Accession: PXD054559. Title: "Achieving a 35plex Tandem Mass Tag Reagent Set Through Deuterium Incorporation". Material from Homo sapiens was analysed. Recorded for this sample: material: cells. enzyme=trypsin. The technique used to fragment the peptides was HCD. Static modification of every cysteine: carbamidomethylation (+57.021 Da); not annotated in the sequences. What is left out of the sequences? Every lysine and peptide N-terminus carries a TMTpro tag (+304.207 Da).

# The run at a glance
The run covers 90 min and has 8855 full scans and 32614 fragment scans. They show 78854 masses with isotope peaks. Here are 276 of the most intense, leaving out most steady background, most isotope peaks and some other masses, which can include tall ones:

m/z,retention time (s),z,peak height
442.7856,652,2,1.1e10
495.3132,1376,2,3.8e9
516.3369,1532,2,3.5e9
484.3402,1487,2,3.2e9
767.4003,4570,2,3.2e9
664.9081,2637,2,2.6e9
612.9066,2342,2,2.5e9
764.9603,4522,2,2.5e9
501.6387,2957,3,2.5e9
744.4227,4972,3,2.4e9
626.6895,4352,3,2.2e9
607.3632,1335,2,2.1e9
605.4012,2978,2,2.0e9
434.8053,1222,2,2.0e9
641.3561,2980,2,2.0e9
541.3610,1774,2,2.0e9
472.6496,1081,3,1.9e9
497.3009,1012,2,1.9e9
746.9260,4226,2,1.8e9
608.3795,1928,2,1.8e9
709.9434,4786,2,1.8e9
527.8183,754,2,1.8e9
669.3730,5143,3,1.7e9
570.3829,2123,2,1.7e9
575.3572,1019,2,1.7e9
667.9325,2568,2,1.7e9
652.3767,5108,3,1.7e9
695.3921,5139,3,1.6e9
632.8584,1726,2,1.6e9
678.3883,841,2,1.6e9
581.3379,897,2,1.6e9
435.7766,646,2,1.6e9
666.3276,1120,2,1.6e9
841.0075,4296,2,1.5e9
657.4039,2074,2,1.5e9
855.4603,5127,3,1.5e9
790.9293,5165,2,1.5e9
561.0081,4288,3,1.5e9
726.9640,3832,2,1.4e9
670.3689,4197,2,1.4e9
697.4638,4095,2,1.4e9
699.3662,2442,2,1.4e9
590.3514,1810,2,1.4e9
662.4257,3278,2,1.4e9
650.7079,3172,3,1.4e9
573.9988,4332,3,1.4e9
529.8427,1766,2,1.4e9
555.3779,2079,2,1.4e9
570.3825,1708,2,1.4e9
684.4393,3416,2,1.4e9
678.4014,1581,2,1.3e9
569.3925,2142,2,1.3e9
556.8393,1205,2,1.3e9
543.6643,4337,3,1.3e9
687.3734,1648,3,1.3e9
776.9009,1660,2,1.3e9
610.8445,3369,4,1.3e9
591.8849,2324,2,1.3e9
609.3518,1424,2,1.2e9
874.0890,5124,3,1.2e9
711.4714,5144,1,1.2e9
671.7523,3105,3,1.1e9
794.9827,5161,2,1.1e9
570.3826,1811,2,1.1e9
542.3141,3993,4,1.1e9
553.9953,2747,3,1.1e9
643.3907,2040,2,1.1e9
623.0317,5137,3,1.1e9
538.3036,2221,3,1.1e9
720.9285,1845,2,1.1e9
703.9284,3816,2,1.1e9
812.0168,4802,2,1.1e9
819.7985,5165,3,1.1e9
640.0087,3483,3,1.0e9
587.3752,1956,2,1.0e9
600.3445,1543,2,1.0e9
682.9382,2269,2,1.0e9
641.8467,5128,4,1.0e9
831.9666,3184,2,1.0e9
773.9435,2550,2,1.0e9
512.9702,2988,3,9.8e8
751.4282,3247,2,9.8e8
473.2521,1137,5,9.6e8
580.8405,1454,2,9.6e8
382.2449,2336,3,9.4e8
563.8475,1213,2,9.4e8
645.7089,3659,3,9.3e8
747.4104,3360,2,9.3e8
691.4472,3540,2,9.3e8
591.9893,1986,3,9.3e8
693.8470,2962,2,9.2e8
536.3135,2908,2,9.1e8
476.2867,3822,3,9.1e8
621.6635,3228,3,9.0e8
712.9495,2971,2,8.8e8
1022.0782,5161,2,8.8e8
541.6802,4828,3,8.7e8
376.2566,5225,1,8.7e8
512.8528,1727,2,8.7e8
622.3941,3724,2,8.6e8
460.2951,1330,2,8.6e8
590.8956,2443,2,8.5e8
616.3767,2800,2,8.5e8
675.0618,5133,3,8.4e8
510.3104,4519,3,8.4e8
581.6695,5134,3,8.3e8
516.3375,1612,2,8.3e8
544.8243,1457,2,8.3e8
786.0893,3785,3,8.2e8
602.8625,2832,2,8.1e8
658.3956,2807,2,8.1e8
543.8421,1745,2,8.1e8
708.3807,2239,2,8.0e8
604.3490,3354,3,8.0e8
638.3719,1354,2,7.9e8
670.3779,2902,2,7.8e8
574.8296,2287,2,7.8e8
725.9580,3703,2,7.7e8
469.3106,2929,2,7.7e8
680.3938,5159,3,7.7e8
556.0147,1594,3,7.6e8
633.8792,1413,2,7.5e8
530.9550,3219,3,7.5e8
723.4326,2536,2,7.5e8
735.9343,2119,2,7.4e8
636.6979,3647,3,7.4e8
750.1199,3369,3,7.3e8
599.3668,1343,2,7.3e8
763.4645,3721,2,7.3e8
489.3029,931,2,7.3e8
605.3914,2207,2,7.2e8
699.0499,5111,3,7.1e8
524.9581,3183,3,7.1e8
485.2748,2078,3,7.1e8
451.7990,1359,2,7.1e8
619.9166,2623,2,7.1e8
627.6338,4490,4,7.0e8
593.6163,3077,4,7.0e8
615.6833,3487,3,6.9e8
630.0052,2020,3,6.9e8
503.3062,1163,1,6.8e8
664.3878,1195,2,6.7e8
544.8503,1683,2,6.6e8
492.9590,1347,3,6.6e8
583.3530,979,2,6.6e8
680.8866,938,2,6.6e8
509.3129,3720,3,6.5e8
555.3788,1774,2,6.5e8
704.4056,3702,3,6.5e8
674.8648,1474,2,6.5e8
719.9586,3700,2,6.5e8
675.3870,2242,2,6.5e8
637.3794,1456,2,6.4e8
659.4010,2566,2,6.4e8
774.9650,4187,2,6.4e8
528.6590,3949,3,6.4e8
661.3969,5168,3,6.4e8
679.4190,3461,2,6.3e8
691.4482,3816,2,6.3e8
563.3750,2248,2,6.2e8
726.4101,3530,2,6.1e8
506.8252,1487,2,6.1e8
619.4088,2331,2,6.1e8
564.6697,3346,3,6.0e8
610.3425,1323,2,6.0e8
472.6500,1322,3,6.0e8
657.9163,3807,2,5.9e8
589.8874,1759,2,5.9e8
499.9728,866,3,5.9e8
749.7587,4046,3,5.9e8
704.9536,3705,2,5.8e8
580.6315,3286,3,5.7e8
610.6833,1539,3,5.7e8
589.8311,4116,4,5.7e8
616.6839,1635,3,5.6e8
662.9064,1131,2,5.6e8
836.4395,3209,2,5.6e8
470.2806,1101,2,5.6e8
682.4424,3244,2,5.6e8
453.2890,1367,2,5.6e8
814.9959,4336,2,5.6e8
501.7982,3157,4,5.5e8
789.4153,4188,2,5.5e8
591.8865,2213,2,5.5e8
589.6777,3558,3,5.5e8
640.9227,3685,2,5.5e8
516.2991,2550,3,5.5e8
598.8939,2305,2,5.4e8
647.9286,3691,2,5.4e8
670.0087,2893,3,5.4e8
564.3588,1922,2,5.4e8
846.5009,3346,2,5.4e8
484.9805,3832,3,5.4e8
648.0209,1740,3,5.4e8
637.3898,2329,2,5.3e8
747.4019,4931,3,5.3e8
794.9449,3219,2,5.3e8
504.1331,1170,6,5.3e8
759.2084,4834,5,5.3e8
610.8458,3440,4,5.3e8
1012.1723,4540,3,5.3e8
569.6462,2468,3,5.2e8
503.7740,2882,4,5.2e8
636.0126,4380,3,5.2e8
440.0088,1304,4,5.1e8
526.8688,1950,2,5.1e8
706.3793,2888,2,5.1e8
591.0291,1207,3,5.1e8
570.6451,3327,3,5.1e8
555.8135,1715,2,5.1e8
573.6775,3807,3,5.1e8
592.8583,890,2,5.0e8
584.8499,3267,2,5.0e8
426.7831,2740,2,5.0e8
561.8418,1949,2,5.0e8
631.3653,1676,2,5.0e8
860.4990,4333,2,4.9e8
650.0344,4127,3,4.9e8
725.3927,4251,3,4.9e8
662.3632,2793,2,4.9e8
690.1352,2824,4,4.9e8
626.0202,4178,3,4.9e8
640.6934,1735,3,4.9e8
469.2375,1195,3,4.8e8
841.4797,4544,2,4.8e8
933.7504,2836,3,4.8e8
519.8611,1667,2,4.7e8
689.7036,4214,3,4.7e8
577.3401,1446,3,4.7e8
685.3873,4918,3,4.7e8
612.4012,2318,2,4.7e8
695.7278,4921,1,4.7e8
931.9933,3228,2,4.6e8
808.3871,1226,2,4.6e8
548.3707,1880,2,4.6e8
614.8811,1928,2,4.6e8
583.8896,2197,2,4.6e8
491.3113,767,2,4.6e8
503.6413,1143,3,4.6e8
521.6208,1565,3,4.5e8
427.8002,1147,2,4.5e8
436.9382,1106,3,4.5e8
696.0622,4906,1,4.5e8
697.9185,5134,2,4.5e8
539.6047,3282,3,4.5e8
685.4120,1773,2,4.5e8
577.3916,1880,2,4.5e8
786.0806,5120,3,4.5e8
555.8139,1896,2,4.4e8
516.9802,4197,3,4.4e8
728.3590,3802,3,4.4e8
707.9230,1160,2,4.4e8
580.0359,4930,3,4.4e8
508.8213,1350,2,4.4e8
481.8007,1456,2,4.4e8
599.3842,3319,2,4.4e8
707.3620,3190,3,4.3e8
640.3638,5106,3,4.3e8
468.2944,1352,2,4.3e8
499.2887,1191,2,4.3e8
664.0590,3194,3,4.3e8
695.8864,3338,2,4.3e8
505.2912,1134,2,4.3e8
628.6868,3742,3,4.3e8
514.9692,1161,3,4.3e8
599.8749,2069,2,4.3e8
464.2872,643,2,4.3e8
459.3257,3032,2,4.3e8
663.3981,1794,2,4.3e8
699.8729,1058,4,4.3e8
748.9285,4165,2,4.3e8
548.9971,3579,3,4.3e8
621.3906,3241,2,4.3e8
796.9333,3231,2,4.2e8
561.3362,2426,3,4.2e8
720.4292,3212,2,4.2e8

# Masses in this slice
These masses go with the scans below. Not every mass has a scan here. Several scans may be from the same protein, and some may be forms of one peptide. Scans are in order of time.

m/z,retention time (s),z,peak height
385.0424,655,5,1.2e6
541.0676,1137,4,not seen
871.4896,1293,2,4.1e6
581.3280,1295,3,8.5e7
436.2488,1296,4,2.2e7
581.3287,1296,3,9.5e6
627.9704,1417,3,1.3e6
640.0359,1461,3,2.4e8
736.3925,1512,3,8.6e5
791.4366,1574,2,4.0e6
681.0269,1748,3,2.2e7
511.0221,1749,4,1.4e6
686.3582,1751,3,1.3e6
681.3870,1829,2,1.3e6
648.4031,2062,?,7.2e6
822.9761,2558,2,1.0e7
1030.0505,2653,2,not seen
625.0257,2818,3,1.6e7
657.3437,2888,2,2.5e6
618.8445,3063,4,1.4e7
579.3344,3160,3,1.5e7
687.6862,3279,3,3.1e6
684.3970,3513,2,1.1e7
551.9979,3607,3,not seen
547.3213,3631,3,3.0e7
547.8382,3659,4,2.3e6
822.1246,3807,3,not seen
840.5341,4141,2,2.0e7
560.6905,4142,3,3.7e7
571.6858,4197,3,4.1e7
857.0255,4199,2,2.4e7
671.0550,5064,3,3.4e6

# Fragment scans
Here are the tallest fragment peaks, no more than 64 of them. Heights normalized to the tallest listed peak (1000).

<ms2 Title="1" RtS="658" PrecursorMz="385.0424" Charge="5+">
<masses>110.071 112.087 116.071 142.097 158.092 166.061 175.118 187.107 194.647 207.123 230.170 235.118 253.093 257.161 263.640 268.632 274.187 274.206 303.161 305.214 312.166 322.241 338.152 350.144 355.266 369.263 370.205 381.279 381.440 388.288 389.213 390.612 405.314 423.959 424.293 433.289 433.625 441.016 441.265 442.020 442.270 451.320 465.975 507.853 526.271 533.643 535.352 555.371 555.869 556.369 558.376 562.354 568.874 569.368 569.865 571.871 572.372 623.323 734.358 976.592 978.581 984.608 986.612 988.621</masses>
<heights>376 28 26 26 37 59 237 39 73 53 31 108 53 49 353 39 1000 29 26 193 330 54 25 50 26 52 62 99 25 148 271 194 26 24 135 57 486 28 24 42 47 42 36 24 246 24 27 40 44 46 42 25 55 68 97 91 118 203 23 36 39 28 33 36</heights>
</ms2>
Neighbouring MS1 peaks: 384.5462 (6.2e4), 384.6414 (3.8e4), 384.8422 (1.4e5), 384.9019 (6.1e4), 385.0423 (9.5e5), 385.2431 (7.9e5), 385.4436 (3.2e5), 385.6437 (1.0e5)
Suggested sequence: KKEPHDVR (0.99)
From: ATP-dependent RNA helicase DHX29 (DHX29, Q7Z478)
Fragment ions: 175.118 -> y1, 274.187 -> y2, 389.213 -> y3, 526.271 -> y4, 263.640 -> y4^2, 623.323 -> y5, 312.166 -> y5^2, 369.263 -> b1^2, 390.612 -> b2^3, 433.625 -> b3^3, 465.975 -> b4^3, 158.092 -> y1-17, 257.161 -> y2-17, 303.161 -> y5-18^2, 734.358 -> y6-18, 381.440 -> prec-18^5, 207.123 -> int PH-28, 235.118 -> int PH, 253.093 -> int HD, 350.144 -> int PHD, 562.354 -> int KE, 110.071 -> Imm-H, 112.087 -> Imm-R-17, 305.214 -> intact tag

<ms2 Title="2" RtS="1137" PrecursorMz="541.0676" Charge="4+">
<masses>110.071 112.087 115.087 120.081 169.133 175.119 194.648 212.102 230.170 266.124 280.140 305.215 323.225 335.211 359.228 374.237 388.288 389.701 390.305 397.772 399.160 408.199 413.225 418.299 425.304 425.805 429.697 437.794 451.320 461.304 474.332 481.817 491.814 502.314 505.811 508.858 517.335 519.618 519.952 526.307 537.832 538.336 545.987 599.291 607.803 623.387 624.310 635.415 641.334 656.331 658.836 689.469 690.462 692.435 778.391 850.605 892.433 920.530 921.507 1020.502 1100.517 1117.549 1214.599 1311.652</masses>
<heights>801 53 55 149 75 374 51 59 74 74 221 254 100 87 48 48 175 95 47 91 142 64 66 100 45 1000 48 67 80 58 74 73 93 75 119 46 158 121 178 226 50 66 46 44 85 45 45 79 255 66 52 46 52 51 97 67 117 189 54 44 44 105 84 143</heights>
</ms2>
Suggested sequence: LKPPPQNHDLTHR (0.99)
From: a variant or close relative of Ashwin (C2orf49, Q9BVC5)
Fragment ions: 175.119 -> y1, 413.225 -> y3, 526.307 -> y4, 641.334 -> y5, 778.391 -> y6, 389.701 -> y6^2, 892.433 -> y7, 1020.502 -> y8, 1117.549 -> y9, 1214.599 -> y10, 607.803 -> y10^2, 1311.652 -> y11, 656.331 -> y11^2, 418.299 -> b1, 850.605 -> b2, 425.805 -> b2^2, 474.332 -> b3^2, 635.415 -> b6^2, 692.435 -> b7^2, 545.987 -> b9^3, 624.310 -> y5-17, 1100.517 -> y9-17, 599.291 -> y10-17^2, 390.305 -> a1, 110.071 -> Imm-H, 112.087 -> Imm-R-17, 305.215 -> intact tag

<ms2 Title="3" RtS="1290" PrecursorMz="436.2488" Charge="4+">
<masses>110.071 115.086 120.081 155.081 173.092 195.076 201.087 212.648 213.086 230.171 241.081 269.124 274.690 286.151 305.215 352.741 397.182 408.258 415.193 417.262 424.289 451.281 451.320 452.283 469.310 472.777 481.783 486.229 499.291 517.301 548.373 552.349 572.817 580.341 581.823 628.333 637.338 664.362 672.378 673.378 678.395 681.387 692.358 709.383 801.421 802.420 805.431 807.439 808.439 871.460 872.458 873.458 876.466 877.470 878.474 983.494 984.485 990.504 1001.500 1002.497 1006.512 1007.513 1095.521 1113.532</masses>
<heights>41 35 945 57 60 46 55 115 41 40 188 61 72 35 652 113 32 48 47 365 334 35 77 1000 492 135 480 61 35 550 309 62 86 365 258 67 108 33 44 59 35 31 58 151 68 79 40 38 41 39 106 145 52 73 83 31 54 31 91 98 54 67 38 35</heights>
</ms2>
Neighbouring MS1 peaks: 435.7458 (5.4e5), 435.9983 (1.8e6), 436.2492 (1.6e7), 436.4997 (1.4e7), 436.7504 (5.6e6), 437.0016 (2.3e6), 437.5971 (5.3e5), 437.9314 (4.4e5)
Suggested sequence: FQEAEERPK (0.99)
From: Heat shock protein 105 kDa (HSPH1, Q92598)
Fragment ions: 451.320 -> y1, 548.373 -> y2, 274.690 -> y2^2, 352.741 -> y3^2, 417.262 -> y4^2, 481.783 -> y5^2, 517.301 -> y6^2, 581.823 -> y7^2, 452.283 -> b1, 580.341 -> b2, 709.383 -> b3, 408.258 -> y4-18^2, 472.777 -> y5-18^2, 572.817 -> y7-18^2, 692.358 -> b3-17, 424.289 -> a1, 552.349 -> a2, 681.387 -> a3, 173.092 -> int EA-28, 201.087 -> int EA, 286.151 -> int ER, 397.182 -> int EER-18, 415.193 -> int EER, 486.229 -> int AEER, 120.081 -> Imm-F, 305.215 -> intact tag

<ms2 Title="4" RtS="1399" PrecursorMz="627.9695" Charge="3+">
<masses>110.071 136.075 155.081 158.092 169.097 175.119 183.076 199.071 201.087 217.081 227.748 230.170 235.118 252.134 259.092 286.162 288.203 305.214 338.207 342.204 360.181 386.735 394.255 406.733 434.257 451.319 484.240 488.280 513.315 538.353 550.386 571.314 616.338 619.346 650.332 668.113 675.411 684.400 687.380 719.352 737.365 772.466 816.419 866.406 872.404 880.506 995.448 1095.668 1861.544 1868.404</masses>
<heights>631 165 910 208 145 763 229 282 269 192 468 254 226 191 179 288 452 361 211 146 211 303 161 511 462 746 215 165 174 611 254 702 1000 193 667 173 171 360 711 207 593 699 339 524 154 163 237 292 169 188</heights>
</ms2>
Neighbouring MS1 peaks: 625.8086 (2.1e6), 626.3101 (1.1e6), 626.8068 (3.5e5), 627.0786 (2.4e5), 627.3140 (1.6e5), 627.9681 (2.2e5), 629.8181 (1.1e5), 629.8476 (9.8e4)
Suggested sequence: ESESEEAEAGAAELR (0.99)
From: Zinc finger protein 579 (ZNF579, Q8NAF0)
Fragment ions: 175.119 -> y1, 288.203 -> y2, 488.280 -> y4, 616.338 -> y6, 687.380 -> y7, 816.419 -> y8, 434.257 -> b1, 650.332 -> b3, 737.365 -> b4, 866.406 -> b5, 995.448 -> b6, 158.092 -> y1-17, 719.352 -> b4-18, 305.214 -> intact tag

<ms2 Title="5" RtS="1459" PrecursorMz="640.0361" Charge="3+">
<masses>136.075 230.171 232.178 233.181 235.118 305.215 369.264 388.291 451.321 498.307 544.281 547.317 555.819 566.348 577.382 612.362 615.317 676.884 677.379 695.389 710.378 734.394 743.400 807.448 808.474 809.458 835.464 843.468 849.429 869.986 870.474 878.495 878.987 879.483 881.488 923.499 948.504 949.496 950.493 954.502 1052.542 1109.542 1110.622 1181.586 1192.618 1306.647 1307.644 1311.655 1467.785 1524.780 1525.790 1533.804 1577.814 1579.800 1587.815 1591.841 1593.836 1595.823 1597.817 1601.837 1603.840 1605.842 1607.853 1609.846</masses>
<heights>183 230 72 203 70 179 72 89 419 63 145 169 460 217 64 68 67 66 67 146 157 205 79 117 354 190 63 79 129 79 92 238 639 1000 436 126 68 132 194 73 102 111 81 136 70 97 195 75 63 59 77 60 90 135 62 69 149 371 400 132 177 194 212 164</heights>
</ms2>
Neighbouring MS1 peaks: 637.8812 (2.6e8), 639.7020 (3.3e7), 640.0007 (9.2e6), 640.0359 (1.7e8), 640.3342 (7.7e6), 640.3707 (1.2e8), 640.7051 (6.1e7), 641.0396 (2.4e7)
Suggested sequence: KEEDLEDK (0.99)
From: Heat shock protein 105 kDa (HSPH1, Q92598)
Fragment ions: 451.321 -> y1, 566.348 -> y2, 695.389 -> y3, 808.474 -> y4, 923.499 -> y5, 1052.542 -> y6, 1181.586 -> y7, 369.264 -> b1^2, 498.307 -> b3^2, 1110.622 -> b4, 555.819 -> b4^2, 612.362 -> b5^2, 676.884 -> b6^2, 1467.785 -> b7, 734.394 -> b7^2, 677.379 -> y3-18, 305.215 -> intact tag

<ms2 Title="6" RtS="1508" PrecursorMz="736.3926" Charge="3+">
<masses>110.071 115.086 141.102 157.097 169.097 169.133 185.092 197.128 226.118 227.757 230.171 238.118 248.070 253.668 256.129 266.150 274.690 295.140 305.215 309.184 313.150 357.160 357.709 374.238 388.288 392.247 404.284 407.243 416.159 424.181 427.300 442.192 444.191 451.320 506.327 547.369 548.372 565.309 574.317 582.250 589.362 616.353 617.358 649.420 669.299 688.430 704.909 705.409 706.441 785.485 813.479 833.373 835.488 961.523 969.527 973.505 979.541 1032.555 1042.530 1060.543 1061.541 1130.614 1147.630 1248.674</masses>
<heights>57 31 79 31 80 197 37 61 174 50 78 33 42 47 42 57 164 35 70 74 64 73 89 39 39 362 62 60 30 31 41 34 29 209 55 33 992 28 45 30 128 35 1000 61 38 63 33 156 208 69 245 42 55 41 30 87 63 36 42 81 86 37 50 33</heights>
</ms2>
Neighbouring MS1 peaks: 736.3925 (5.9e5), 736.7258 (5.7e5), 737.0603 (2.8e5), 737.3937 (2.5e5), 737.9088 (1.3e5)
Suggested sequence: SPQPVCSPAGSEGTPK (0.99)
From: Nipped-B-like protein (NIPBL, Q6KC79)
Fragment ions: 451.320 -> y1, 548.372 -> y2, 274.690 -> y2^2, 649.420 -> y3, 706.441 -> y4, 835.488 -> y5, 979.541 -> y7, 1147.630 -> y9, 574.317 -> y9^2, 392.247 -> b1, 617.358 -> b3, 813.479 -> b5, 973.505 -> b6, 1060.543 -> b7, 688.430 -> y4-18, 961.523 -> y7-18, 1032.555 -> y8-18, 565.309 -> y9-18^2, 1042.530 -> b7-18, 589.362 -> a3, 785.485 -> a5, 141.102 -> int PA-28, 157.097 -> int SP-28, 169.097 -> int PA, 169.133 -> int PV-28, 185.092 -> int SP, 197.128 -> int PV, 226.118 -> int PQ, 238.118 -> int SPA-18, 248.070 -> int CS, 256.129 -> int SPA, 313.150 -> int SPAG, 357.160 -> int PVC, 416.159 -> int CSPA, 442.192 -> int PAGSE, 444.191 -> int PVCS, 669.299 -> int PQPVCS, 305.215 -> intact tag, 1061.541 -> b7+i

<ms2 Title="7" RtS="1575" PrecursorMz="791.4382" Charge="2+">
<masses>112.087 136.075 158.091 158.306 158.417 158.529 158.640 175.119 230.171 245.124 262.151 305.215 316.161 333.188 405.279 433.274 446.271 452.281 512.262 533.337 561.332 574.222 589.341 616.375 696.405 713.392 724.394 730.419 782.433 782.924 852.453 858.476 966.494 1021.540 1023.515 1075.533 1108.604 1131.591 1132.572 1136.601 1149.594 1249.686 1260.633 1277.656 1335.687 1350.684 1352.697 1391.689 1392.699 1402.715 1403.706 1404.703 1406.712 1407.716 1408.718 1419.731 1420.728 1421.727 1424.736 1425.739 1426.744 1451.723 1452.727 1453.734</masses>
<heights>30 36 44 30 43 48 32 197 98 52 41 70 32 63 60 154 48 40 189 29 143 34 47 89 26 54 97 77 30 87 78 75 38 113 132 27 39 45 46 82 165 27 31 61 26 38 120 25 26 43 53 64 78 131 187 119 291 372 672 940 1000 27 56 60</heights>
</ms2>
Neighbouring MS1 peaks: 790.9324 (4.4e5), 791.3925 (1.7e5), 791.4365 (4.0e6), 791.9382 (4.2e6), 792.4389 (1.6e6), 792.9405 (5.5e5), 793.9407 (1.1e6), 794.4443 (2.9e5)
Suggested sequence: QQYQNGLLASR (0.99)
From: Metal transporter CNNM4 (CNNM4, Q6P4Q7)
Fragment ions: 175.119 -> y1, 262.151 -> y2, 333.188 -> y3, 446.271 -> y4, 616.375 -> y6, 730.419 -> y7, 858.476 -> y8, 1021.540 -> y9, 1149.594 -> y10, 433.274 -> b1, 561.332 -> b2, 724.394 -> b3, 852.453 -> b4, 966.494 -> b5, 1023.515 -> b6, 1136.601 -> b7, 1249.686 -> b8, 158.091 -> y1-17, 245.124 -> y2-17, 316.161 -> y3-17, 713.392 -> y7-17, 1131.591 -> y10-18, 1132.572 -> y10-17, 405.279 -> a1, 533.337 -> a2, 696.405 -> a3, 1108.604 -> a7, 782.433 -> prec-18^2, 782.924 -> prec-17^2, 112.087 -> Imm-R-17, 136.075 -> Imm-Y, 305.215 -> intact tag

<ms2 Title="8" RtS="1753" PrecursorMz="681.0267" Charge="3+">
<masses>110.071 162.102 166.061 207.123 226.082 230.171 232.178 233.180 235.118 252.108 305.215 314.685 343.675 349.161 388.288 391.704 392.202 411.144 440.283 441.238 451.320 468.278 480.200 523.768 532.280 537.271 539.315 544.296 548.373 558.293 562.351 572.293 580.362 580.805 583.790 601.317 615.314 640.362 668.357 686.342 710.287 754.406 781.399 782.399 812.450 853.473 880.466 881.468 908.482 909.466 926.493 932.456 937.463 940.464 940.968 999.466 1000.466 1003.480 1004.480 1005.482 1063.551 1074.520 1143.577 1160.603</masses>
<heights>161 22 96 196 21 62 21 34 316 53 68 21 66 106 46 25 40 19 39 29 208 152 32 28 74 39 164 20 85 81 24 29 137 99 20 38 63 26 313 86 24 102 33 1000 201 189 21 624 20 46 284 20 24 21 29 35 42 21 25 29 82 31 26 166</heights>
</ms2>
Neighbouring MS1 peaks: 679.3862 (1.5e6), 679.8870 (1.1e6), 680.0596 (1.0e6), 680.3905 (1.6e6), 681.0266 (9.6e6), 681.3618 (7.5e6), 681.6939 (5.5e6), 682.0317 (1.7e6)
Suggested sequence: YAENVPHNMTEK (0.99)
From: General transcription factor IIH subunit 1 (GTF2H1, P32780)
Fragment ions: 451.320 -> y1, 580.362 -> y2, 812.450 -> y4, 926.493 -> y5, 1063.551 -> y6, 532.280 -> y6^2, 1160.603 -> y7, 580.805 -> y7^2, 468.278 -> b1, 539.315 -> b2, 668.357 -> b3, 782.399 -> b4, 881.468 -> b5, 558.293 -> b7^2, 615.314 -> b8^2, 562.351 -> y2-18, 908.482 -> y5-18, 909.466 -> y5-17, 523.768 -> y6-17^2, 1143.577 -> y7-17, 572.293 -> y7-17^2, 440.283 -> a1, 640.362 -> a3, 754.406 -> a4, 853.473 -> a5, 207.123 -> int PH-28, 235.118 -> int PH, 252.108 -> int HN, 349.161 -> int PHN, 480.200 -> int PHNM, 710.287 -> int PHNMTE, 110.071 -> Imm-H, 305.215 -> intact tag

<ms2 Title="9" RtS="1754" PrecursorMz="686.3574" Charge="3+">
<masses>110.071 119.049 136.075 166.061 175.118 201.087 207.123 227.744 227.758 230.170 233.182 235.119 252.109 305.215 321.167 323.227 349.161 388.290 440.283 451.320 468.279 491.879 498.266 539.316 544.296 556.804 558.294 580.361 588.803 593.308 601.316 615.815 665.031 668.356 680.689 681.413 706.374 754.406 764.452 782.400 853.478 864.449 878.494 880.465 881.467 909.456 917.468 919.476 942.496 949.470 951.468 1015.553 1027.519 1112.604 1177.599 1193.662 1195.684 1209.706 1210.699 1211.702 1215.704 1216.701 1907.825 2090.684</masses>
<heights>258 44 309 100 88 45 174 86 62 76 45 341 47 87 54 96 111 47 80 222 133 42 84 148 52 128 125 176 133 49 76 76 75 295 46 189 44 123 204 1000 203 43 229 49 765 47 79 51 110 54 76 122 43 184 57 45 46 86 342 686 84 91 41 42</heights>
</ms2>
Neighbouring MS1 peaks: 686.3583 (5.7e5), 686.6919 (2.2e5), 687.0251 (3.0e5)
Relative to scan 8, this peptide measures about 15.99 Da heavier. Recurring here: scan 8's b1, b2, b3, b4, b5, b7^2, y1 and y2. Shifted by that mass, divided by the ion's charge: that scan's y5 to 942.496, y7^2 to 588.803.
Suggested sequence: YAENVPHNM(ox)TEK (0.99)
From: General transcription factor IIH subunit 1 (GTF2H1, P32780)
Fragment ions: 451.320 -> y1, 580.361 -> y2, 681.413 -> y3, 942.496 -> y5, 588.803 -> y7^2, 468.279 -> b1, 539.316 -> b2, 668.356 -> b3, 782.400 -> b4, 881.467 -> b5, 558.294 -> b7^2, 764.452 -> y4-64, 878.494 -> y5-64, 1015.553 -> y6-64, 1112.604 -> y7-64, 556.804 -> y7-64^2, 864.449 -> b5-17, 440.283 -> a1, 754.406 -> a4, 853.478 -> a5, 665.031 -> prec-64^3, 680.689 -> prec-17^3, 201.087 -> int AE, 207.123 -> int PH-28, 235.119 -> int PH, 252.109 -> int HN, 349.161 -> int PHN, 110.071 -> Imm-H, 136.075 -> Imm-Y, 305.215 -> intact tag

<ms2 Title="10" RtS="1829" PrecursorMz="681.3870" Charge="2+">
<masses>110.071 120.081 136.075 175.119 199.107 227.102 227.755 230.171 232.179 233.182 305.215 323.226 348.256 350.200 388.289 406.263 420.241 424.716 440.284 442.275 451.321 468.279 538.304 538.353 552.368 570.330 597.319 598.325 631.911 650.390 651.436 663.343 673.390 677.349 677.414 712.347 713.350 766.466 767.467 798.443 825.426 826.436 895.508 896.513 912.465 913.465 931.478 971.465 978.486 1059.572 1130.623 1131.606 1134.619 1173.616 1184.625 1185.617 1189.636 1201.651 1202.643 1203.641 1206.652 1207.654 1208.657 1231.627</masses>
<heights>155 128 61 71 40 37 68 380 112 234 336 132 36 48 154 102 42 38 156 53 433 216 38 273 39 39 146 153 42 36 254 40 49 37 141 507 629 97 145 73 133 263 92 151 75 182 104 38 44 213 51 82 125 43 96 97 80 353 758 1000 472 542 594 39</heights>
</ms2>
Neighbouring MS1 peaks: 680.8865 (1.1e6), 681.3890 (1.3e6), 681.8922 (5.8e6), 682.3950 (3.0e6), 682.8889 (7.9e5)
Suggested sequence: unidentified

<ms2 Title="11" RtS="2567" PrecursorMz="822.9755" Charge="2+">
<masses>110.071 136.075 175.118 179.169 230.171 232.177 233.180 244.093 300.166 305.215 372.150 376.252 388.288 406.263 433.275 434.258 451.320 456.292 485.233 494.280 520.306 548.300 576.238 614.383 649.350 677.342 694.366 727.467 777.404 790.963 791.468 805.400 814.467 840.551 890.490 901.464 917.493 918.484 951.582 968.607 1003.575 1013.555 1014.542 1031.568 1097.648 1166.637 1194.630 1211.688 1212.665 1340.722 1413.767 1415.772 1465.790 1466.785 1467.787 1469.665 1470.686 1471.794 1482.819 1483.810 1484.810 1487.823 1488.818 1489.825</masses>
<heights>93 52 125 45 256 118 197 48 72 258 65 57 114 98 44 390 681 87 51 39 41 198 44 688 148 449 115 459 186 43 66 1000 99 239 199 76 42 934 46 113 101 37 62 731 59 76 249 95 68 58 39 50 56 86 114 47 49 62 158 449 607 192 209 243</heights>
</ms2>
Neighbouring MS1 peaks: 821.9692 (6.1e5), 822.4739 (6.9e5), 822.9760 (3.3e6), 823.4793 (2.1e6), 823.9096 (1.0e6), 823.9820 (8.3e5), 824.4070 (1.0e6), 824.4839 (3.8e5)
Suggested sequence: ENEQLLYK (0.99)
From: TBC1 domain family member 5 (TBC1D5, Q92609)
Fragment ions: 451.320 -> y1, 614.383 -> y2, 727.467 -> y3, 840.551 -> y4, 968.607 -> y5, 1097.648 -> y6, 1211.688 -> y7, 434.258 -> b1, 548.300 -> b2, 677.342 -> b3, 805.400 -> b4, 918.484 -> b5, 1031.568 -> b6, 1194.630 -> b7, 951.582 -> y5-17, 901.464 -> b5-17, 1013.555 -> b6-18, 1014.542 -> b6-17, 406.263 -> a1, 520.306 -> a2, 649.350 -> a3, 777.404 -> a4, 890.490 -> a5, 1003.575 -> a6, 1166.637 -> a7, 814.467 -> prec-17^2, 244.093 -> int NE, 372.150 -> int NEQ, 485.233 -> int NEQL, 136.075 -> Imm-Y, 305.215 -> intact tag

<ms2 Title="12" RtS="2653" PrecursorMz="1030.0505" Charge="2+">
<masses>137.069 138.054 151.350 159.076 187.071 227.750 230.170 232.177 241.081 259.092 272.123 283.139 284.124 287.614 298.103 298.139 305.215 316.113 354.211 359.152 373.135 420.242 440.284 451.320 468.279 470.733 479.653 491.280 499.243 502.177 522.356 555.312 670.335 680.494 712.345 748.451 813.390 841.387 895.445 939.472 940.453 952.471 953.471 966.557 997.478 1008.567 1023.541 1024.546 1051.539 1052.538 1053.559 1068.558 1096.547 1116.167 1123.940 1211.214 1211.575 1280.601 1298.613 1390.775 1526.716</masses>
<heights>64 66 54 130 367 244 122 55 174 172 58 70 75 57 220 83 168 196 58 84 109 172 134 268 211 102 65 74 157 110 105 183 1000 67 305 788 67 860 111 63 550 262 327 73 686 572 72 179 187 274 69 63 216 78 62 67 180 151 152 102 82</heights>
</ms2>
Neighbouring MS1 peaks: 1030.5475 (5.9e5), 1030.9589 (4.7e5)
Suggested sequence: YSDPQGVPYPEAK (0.99)
From: Heat shock protein 105 kDa (HSPH1, Q92598)
Fragment ions: 451.320 -> y1, 522.356 -> y2, 748.451 -> y4, 1008.567 -> y6, 468.279 -> b1, 555.312 -> b2, 670.335 -> b3, 895.445 -> b5, 952.471 -> b6, 1051.539 -> b7, 440.284 -> a1, 1023.541 -> a7, 283.139 -> int PQG, 298.139 -> int PEA, 305.215 -> intact tag

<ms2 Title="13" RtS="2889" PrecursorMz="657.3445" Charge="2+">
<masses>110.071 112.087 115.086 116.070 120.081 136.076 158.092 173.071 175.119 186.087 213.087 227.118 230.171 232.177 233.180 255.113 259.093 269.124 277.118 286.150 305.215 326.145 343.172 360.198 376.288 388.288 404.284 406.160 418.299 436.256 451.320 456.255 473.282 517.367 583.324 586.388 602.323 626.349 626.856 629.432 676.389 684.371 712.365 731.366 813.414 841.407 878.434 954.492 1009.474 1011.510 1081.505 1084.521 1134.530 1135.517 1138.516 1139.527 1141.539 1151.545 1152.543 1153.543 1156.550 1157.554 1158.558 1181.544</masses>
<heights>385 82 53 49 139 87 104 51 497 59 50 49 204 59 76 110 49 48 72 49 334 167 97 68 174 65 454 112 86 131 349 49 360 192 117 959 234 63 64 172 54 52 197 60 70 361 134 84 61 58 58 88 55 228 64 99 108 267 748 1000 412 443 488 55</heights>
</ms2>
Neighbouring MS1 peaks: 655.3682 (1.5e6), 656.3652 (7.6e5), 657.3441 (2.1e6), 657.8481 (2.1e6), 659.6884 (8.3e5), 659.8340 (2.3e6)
Suggested sequence: MFEELGQR (0.99)
From: Heat shock protein 105 kDa (HSPH1, Q92598)
Fragment ions: 175.119 -> y1, 360.198 -> y3, 473.282 -> y4, 602.323 -> y5, 731.366 -> y6, 878.434 -> y7, 436.256 -> b1, 583.324 -> b2, 712.365 -> b3, 841.407 -> b4, 954.492 -> b5, 1011.510 -> b6, 158.092 -> y1-17, 286.150 -> y2-17, 343.172 -> y3-17, 456.255 -> y4-17, 684.371 -> a3, 813.414 -> a4, 406.160 -> int FEE, 112.087 -> Imm-R-17, 120.081 -> Imm-F, 305.215 -> intact tag

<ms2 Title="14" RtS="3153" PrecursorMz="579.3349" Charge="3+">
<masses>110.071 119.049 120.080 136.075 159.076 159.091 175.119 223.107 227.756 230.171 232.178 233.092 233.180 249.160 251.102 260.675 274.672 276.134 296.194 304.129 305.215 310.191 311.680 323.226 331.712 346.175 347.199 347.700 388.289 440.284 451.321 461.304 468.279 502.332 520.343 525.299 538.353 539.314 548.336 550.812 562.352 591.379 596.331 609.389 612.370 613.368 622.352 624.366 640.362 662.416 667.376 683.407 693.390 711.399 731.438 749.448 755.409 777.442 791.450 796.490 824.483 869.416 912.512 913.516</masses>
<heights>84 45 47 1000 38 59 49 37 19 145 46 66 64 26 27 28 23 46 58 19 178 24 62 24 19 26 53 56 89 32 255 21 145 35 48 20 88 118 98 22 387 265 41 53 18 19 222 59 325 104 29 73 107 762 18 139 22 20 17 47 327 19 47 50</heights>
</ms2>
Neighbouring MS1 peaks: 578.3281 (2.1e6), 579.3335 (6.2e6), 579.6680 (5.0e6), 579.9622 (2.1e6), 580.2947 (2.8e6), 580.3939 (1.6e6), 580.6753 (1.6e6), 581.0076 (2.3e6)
Suggested sequence: unassigned

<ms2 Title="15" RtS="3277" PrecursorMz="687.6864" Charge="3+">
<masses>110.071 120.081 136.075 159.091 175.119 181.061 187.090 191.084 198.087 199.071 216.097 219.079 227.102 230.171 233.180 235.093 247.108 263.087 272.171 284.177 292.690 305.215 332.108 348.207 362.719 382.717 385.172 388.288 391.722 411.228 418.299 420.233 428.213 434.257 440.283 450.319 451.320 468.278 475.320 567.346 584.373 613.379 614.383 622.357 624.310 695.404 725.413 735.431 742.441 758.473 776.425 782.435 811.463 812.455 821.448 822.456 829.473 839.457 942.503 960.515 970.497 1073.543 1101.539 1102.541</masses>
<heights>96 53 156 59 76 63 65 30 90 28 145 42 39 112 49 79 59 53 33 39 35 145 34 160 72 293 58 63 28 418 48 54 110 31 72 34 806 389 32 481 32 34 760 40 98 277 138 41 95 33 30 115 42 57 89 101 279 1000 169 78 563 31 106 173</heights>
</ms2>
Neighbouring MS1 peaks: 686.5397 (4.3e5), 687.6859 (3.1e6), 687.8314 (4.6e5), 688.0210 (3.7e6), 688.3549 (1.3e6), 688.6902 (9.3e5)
Suggested sequence: YVQSGMMMSQYK (0.99)
From: Nipped-B-like protein (NIPBL, Q6KC79)
Fragment ions: 451.320 -> y1, 614.383 -> y2, 742.441 -> y3, 829.473 -> y4, 960.515 -> y5, 468.278 -> b1, 567.346 -> b2, 695.404 -> b3, 782.435 -> b4, 839.457 -> b5, 970.497 -> b6, 1101.539 -> b7, 725.413 -> y3-17, 811.463 -> y4-18, 942.503 -> y5-18, 1073.543 -> y6-18, 821.448 -> b5-18, 440.283 -> a1, 191.084 -> int MS-28, 198.087 -> int QS-18, 216.097 -> int QS, 219.079 -> int MS, 235.093 -> int MM-28, 263.087 -> int MM, 136.075 -> Imm-Y, 305.215 -> intact tag

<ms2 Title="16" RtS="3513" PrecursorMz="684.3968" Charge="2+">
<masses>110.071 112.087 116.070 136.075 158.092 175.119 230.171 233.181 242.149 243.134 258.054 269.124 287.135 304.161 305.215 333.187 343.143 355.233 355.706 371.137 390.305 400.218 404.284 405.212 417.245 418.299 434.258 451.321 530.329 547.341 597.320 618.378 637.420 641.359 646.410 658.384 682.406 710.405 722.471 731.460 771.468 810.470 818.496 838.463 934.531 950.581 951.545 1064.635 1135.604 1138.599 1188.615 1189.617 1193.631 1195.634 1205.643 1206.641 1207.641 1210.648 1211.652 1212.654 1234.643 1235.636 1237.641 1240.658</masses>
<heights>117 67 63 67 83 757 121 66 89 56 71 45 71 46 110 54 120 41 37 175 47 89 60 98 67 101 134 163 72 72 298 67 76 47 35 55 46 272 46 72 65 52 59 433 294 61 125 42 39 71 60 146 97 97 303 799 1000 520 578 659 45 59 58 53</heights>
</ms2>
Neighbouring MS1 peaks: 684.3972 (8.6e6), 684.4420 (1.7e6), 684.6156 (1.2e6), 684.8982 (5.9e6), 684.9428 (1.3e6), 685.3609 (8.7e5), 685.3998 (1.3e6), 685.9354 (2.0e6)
Suggested sequence: EYIQILER (0.99)
From: Nuclear pore complex protein Nup98-Nup96 (NUP98, P52948)
Fragment ions: 175.119 -> y1, 304.161 -> y2, 417.245 -> y3, 530.329 -> y4, 658.384 -> y5, 771.468 -> y6, 934.531 -> y7, 434.258 -> b1, 597.320 -> b2, 710.405 -> b3, 838.463 -> b4, 951.545 -> b5, 1064.635 -> b6, 158.092 -> y1-17, 287.135 -> y2-17, 400.218 -> y3-17, 641.359 -> y5-17, 682.406 -> a3, 810.470 -> a4, 355.233 -> int IQI, 405.212 -> int YIQ, 112.087 -> Imm-R-17, 136.075 -> Imm-Y, 305.215 -> intact tag

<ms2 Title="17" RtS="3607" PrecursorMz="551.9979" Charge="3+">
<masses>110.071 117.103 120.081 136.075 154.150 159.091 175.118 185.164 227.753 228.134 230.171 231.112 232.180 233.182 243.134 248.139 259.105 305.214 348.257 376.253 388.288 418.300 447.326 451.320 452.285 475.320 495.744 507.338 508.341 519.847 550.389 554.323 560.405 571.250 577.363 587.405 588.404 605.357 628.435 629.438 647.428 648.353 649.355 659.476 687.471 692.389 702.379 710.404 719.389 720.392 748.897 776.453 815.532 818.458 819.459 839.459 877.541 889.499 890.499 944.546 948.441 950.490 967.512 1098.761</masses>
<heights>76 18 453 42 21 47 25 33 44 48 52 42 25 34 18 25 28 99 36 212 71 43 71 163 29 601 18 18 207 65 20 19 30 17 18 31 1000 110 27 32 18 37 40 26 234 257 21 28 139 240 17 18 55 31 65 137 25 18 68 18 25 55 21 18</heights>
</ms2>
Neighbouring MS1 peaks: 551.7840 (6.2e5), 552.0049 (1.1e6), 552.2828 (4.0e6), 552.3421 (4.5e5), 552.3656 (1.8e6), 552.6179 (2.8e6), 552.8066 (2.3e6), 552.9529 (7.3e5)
Suggested sequence: not identified

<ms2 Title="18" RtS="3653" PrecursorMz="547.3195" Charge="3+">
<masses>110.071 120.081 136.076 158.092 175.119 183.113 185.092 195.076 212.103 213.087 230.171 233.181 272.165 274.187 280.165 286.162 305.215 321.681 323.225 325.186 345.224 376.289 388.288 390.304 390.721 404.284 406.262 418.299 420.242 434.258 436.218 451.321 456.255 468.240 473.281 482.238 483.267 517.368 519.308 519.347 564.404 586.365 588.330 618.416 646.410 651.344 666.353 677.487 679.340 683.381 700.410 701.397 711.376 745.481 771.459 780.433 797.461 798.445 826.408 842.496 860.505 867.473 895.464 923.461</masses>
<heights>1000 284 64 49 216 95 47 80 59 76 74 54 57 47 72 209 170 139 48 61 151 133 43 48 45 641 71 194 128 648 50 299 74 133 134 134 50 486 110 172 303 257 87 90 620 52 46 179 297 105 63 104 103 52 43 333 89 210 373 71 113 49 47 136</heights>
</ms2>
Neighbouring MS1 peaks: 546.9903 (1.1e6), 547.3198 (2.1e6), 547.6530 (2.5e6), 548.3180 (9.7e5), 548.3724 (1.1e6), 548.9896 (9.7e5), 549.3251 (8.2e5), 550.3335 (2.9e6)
Suggested sequence: DVCFHLLK (0.99)
From: Nuclear pore complex protein Nup98-Nup96 (NUP98, P52948)
Fragment ions: 451.321 -> y1, 564.404 -> y2, 677.487 -> y3, 420.242 -> b1, 519.308 -> b2, 679.340 -> b3, 826.408 -> b4, 482.238 -> b5^2, 651.344 -> a3, 110.071 -> Imm-H, 120.081 -> Imm-F, 305.215 -> intact tag

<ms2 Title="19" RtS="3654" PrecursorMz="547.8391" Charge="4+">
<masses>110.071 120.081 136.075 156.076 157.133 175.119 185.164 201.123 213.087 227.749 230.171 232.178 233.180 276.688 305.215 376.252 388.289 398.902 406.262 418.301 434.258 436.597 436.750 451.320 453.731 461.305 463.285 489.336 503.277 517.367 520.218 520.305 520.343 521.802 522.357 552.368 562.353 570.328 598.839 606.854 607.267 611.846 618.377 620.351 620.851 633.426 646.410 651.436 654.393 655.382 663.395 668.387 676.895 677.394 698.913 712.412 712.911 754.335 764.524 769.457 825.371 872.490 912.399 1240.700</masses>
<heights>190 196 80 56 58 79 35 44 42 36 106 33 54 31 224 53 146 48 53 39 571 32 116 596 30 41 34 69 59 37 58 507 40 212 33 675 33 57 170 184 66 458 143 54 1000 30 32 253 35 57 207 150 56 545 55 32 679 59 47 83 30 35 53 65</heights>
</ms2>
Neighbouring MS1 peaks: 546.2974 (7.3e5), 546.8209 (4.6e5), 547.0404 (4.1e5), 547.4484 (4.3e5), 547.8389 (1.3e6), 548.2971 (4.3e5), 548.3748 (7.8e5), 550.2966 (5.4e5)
Suggested sequence: ARPQDLGPTIAIVTK (0.99)
From: TBC1 domain family member 5 (TBC1D5, Q92609)
Fragment ions: 451.320 -> y1, 552.368 -> y2, 276.688 -> y2^2, 651.436 -> y3, 764.524 -> y4, 376.252 -> b1, 872.490 -> b5, 436.750 -> b5^2, 521.802 -> b7^2, 570.328 -> b8^2, 1240.700 -> b9, 620.851 -> b9^2, 677.394 -> b10^2, 712.911 -> b11^2, 769.457 -> b12^2, 633.426 -> y3-18, 611.846 -> b9-18^2, 668.387 -> b10-18^2, 201.123 -> int VT, 305.215 -> intact tag

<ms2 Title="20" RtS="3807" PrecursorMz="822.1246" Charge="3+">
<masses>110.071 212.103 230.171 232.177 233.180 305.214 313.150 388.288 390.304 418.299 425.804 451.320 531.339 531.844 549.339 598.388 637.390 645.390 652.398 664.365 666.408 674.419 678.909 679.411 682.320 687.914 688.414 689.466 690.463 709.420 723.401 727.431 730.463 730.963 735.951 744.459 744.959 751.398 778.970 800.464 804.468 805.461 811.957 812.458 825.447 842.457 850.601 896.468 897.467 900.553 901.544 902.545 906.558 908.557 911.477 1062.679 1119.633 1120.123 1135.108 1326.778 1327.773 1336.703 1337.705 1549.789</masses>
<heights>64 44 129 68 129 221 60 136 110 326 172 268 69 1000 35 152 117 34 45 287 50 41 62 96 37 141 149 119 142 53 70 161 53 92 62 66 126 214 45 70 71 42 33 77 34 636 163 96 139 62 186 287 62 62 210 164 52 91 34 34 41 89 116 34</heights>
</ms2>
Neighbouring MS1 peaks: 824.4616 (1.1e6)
Suggested sequence: no peptide assigned

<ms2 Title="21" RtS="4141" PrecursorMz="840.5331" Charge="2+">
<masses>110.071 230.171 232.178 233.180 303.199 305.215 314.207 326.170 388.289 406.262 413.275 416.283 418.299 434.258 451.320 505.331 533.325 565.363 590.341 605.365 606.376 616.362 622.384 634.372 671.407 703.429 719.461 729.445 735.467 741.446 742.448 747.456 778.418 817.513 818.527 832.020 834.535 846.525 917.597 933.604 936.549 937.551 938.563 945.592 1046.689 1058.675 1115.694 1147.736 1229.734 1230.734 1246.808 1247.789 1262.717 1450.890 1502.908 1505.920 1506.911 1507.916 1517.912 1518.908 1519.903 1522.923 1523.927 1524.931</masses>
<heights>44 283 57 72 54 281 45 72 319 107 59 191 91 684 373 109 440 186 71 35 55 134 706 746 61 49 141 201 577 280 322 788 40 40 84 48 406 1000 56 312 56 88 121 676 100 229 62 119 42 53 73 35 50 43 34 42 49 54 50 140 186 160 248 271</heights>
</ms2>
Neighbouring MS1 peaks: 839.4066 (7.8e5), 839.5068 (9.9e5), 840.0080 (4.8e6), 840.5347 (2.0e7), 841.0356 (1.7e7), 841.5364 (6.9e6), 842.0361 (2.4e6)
Suggested sequence: EVTIVVLGNK (0.99)
From: NF-kappa-B inhibitor-interacting Ras-like protein 2 (NKIRAS2, Q9NYR9)
Fragment ions: 451.320 -> y1, 565.363 -> y2, 622.384 -> y3, 735.467 -> y4, 834.535 -> y5, 933.604 -> y6, 1046.689 -> y7, 1147.736 -> y8, 1246.808 -> y9, 434.258 -> b1, 533.325 -> b2, 634.372 -> b3, 747.456 -> b4, 846.525 -> b5, 945.592 -> b6, 1058.675 -> b7, 1115.694 -> b8, 1229.734 -> b9, 817.513 -> y5-17, 616.362 -> b3-18, 729.445 -> b4-18, 406.262 -> a1, 505.331 -> a2, 606.376 -> a3, 719.461 -> a4, 818.527 -> a5, 917.597 -> a6, 832.020 -> prec-17^2, 314.207 -> int VTI, 413.275 -> int VTIV, 305.215 -> intact tag, 1230.734 -> b9+i

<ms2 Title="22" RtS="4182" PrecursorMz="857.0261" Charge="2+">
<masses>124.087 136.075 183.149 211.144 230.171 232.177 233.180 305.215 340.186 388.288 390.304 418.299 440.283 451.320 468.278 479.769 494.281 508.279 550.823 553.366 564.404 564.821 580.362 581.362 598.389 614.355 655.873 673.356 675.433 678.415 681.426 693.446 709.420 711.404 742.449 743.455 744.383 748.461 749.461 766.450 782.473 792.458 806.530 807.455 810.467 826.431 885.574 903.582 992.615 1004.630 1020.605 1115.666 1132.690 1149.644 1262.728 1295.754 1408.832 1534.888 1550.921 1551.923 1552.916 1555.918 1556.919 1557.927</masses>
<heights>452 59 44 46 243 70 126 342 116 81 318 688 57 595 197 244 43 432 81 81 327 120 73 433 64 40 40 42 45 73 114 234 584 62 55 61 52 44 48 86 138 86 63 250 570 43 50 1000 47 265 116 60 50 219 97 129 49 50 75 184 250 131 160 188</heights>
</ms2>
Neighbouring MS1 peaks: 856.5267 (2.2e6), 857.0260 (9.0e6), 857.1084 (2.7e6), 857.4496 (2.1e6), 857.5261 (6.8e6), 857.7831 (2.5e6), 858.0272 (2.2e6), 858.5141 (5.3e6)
Suggested sequence: LYQTPLELK (0.99)
From: Nuclear pore complex protein Nup98-Nup96 (NUP98, P52948)
Fragment ions: 451.320 -> y1, 564.404 -> y2, 693.446 -> y3, 806.530 -> y4, 903.582 -> y5, 1004.630 -> y6, 1132.690 -> y7, 1295.754 -> y8, 418.299 -> b1, 581.362 -> b2, 709.420 -> b3, 810.467 -> b4, 1020.605 -> b6, 1149.644 -> b7, 1262.728 -> b8, 675.433 -> y3-18, 885.574 -> y5-18, 1115.666 -> y7-17, 792.458 -> b4-18, 390.304 -> a1, 553.366 -> a2, 681.426 -> a3, 782.473 -> a4, 992.615 -> a6, 183.149 -> int PL-28, 211.144 -> int PL, 340.186 -> int PLE, 136.075 -> Imm-Y, 305.215 -> intact tag

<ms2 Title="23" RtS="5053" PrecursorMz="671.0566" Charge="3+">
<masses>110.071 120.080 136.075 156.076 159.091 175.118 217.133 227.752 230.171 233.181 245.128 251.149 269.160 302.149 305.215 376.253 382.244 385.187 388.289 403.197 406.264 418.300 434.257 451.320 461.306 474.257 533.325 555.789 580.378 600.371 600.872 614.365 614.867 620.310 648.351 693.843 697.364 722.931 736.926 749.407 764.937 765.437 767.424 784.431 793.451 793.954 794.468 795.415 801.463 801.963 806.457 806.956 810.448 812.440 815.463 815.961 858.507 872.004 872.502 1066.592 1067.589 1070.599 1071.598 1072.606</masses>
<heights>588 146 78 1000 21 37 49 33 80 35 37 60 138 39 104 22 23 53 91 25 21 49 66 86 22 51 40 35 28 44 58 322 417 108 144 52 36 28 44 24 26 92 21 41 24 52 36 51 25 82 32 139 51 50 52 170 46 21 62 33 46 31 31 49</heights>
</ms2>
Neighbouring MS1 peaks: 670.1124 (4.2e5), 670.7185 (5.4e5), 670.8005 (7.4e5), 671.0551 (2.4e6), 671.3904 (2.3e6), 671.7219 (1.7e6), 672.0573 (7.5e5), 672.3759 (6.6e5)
Suggested sequence: EVDFKPFGTLLH (0.99)
From: Histone acetyltransferase type B catalytic subunit (HAT1, O14929)
Fragment ions: 156.076 -> y1, 269.160 -> y2, 382.244 -> y3, 784.431 -> y7, 434.257 -> b1, 533.325 -> b2, 648.351 -> b3, 795.415 -> b4, 614.365 -> b5^2, 764.937 -> b8^2, 815.463 -> b9^2, 872.004 -> b10^2, 251.149 -> y2-18, 806.457 -> b9-18^2, 806.956 -> b9-17^2, 406.264 -> a1, 767.424 -> a4, 217.133 -> int PF-28, 245.128 -> int PF, 302.149 -> int PFG, 403.197 -> int PFGT, 580.378 -> int FK, 794.468 -> int VDFK, 110.071 -> Imm-H, 120.080 -> Imm-F, 305.215 -> intact tag, 614.867 -> b5^2+i

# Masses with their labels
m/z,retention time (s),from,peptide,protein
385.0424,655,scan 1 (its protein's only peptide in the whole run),KKEPHDVR,DHX29 (rests on one peptide)
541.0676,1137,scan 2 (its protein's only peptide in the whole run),LKPPPQNHDLTHR,a variant or close relative of C2orf49 (rests on one peptide)
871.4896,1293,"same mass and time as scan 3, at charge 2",FQEAEERPK,HSPH1
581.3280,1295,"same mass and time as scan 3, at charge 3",FQEAEERPK,HSPH1
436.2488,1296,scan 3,FQEAEERPK,HSPH1
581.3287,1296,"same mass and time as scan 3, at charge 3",FQEAEERPK,HSPH1
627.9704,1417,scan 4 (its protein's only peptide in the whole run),ESESEEAEAGAAELR,ZNF579 (rests on one peptide)
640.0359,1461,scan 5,KEEDLEDK,HSPH1
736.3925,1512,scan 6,SPQPVCSPAGSEGTPK,NIPBL
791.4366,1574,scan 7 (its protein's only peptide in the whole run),QQYQNGLLASR,CNNM4 (rests on one peptide)
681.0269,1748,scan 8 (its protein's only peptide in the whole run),YAENVPHNMTEK,GTF2H1 (rests on one peptide)
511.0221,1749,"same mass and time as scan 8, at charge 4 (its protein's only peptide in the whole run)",YAENVPHNMTEK,GTF2H1 (rests on one peptide)
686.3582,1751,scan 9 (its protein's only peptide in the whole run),YAENVPHNM(ox)TEK,GTF2H1 (rests on one peptide)
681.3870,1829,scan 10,unlabelled,-
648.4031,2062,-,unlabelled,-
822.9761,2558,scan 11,ENEQLLYK,TBC1D5
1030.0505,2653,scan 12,YSDPQGVPYPEAK,HSPH1
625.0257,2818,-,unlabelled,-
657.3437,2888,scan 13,MFEELGQR,HSPH1
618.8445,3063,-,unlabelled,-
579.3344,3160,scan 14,unlabelled,-
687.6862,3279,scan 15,YVQSGMMMSQYK,NIPBL
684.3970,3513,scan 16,EYIQILER,NUP98
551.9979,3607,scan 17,unlabelled,-
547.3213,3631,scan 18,DVCFHLLK,NUP98
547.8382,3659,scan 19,ARPQDLGPTIAIVTK,TBC1D5
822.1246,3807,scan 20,unlabelled,-
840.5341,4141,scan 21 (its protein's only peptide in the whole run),EVTIVVLGNK,NKIRAS2 (rests on one peptide)
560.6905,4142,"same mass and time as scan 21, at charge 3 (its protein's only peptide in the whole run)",EVTIVVLGNK,NKIRAS2 (rests on one peptide)
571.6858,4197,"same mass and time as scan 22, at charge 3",LYQTPLELK,NUP98
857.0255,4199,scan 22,LYQTPLELK,NUP98
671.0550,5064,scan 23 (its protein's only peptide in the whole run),EVDFKPFGTLLH,HAT1 (rests on one peptide)

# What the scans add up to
- Scans 3, 5, 12 and 13: 4 peptides of Heat shock protein 105 kDa (HSPH1, Q92598). These scans cover residues 446-458, 706-722 and 824-831 of its 858 residues.
- Scans 6 and 15: 2 peptides of Nipped-B-like protein (NIPBL, Q6KC79). These scans cover residues 116-127 and 274-289 of its 2804 residues.
- Scans 11 and 19: 2 peptides of TBC1 domain family member 5 (TBC1D5, Q92609). These scans cover residues 196-203 and 286-300 of its 795 residues.
- Scans 16, 18 and 22: 3 peptides of Nuclear pore complex protein Nup98-Nup96 (NUP98, P52948). These scans cover residues 1214-1222, 1295-1302 and 1490-1497 of its 1817 residues.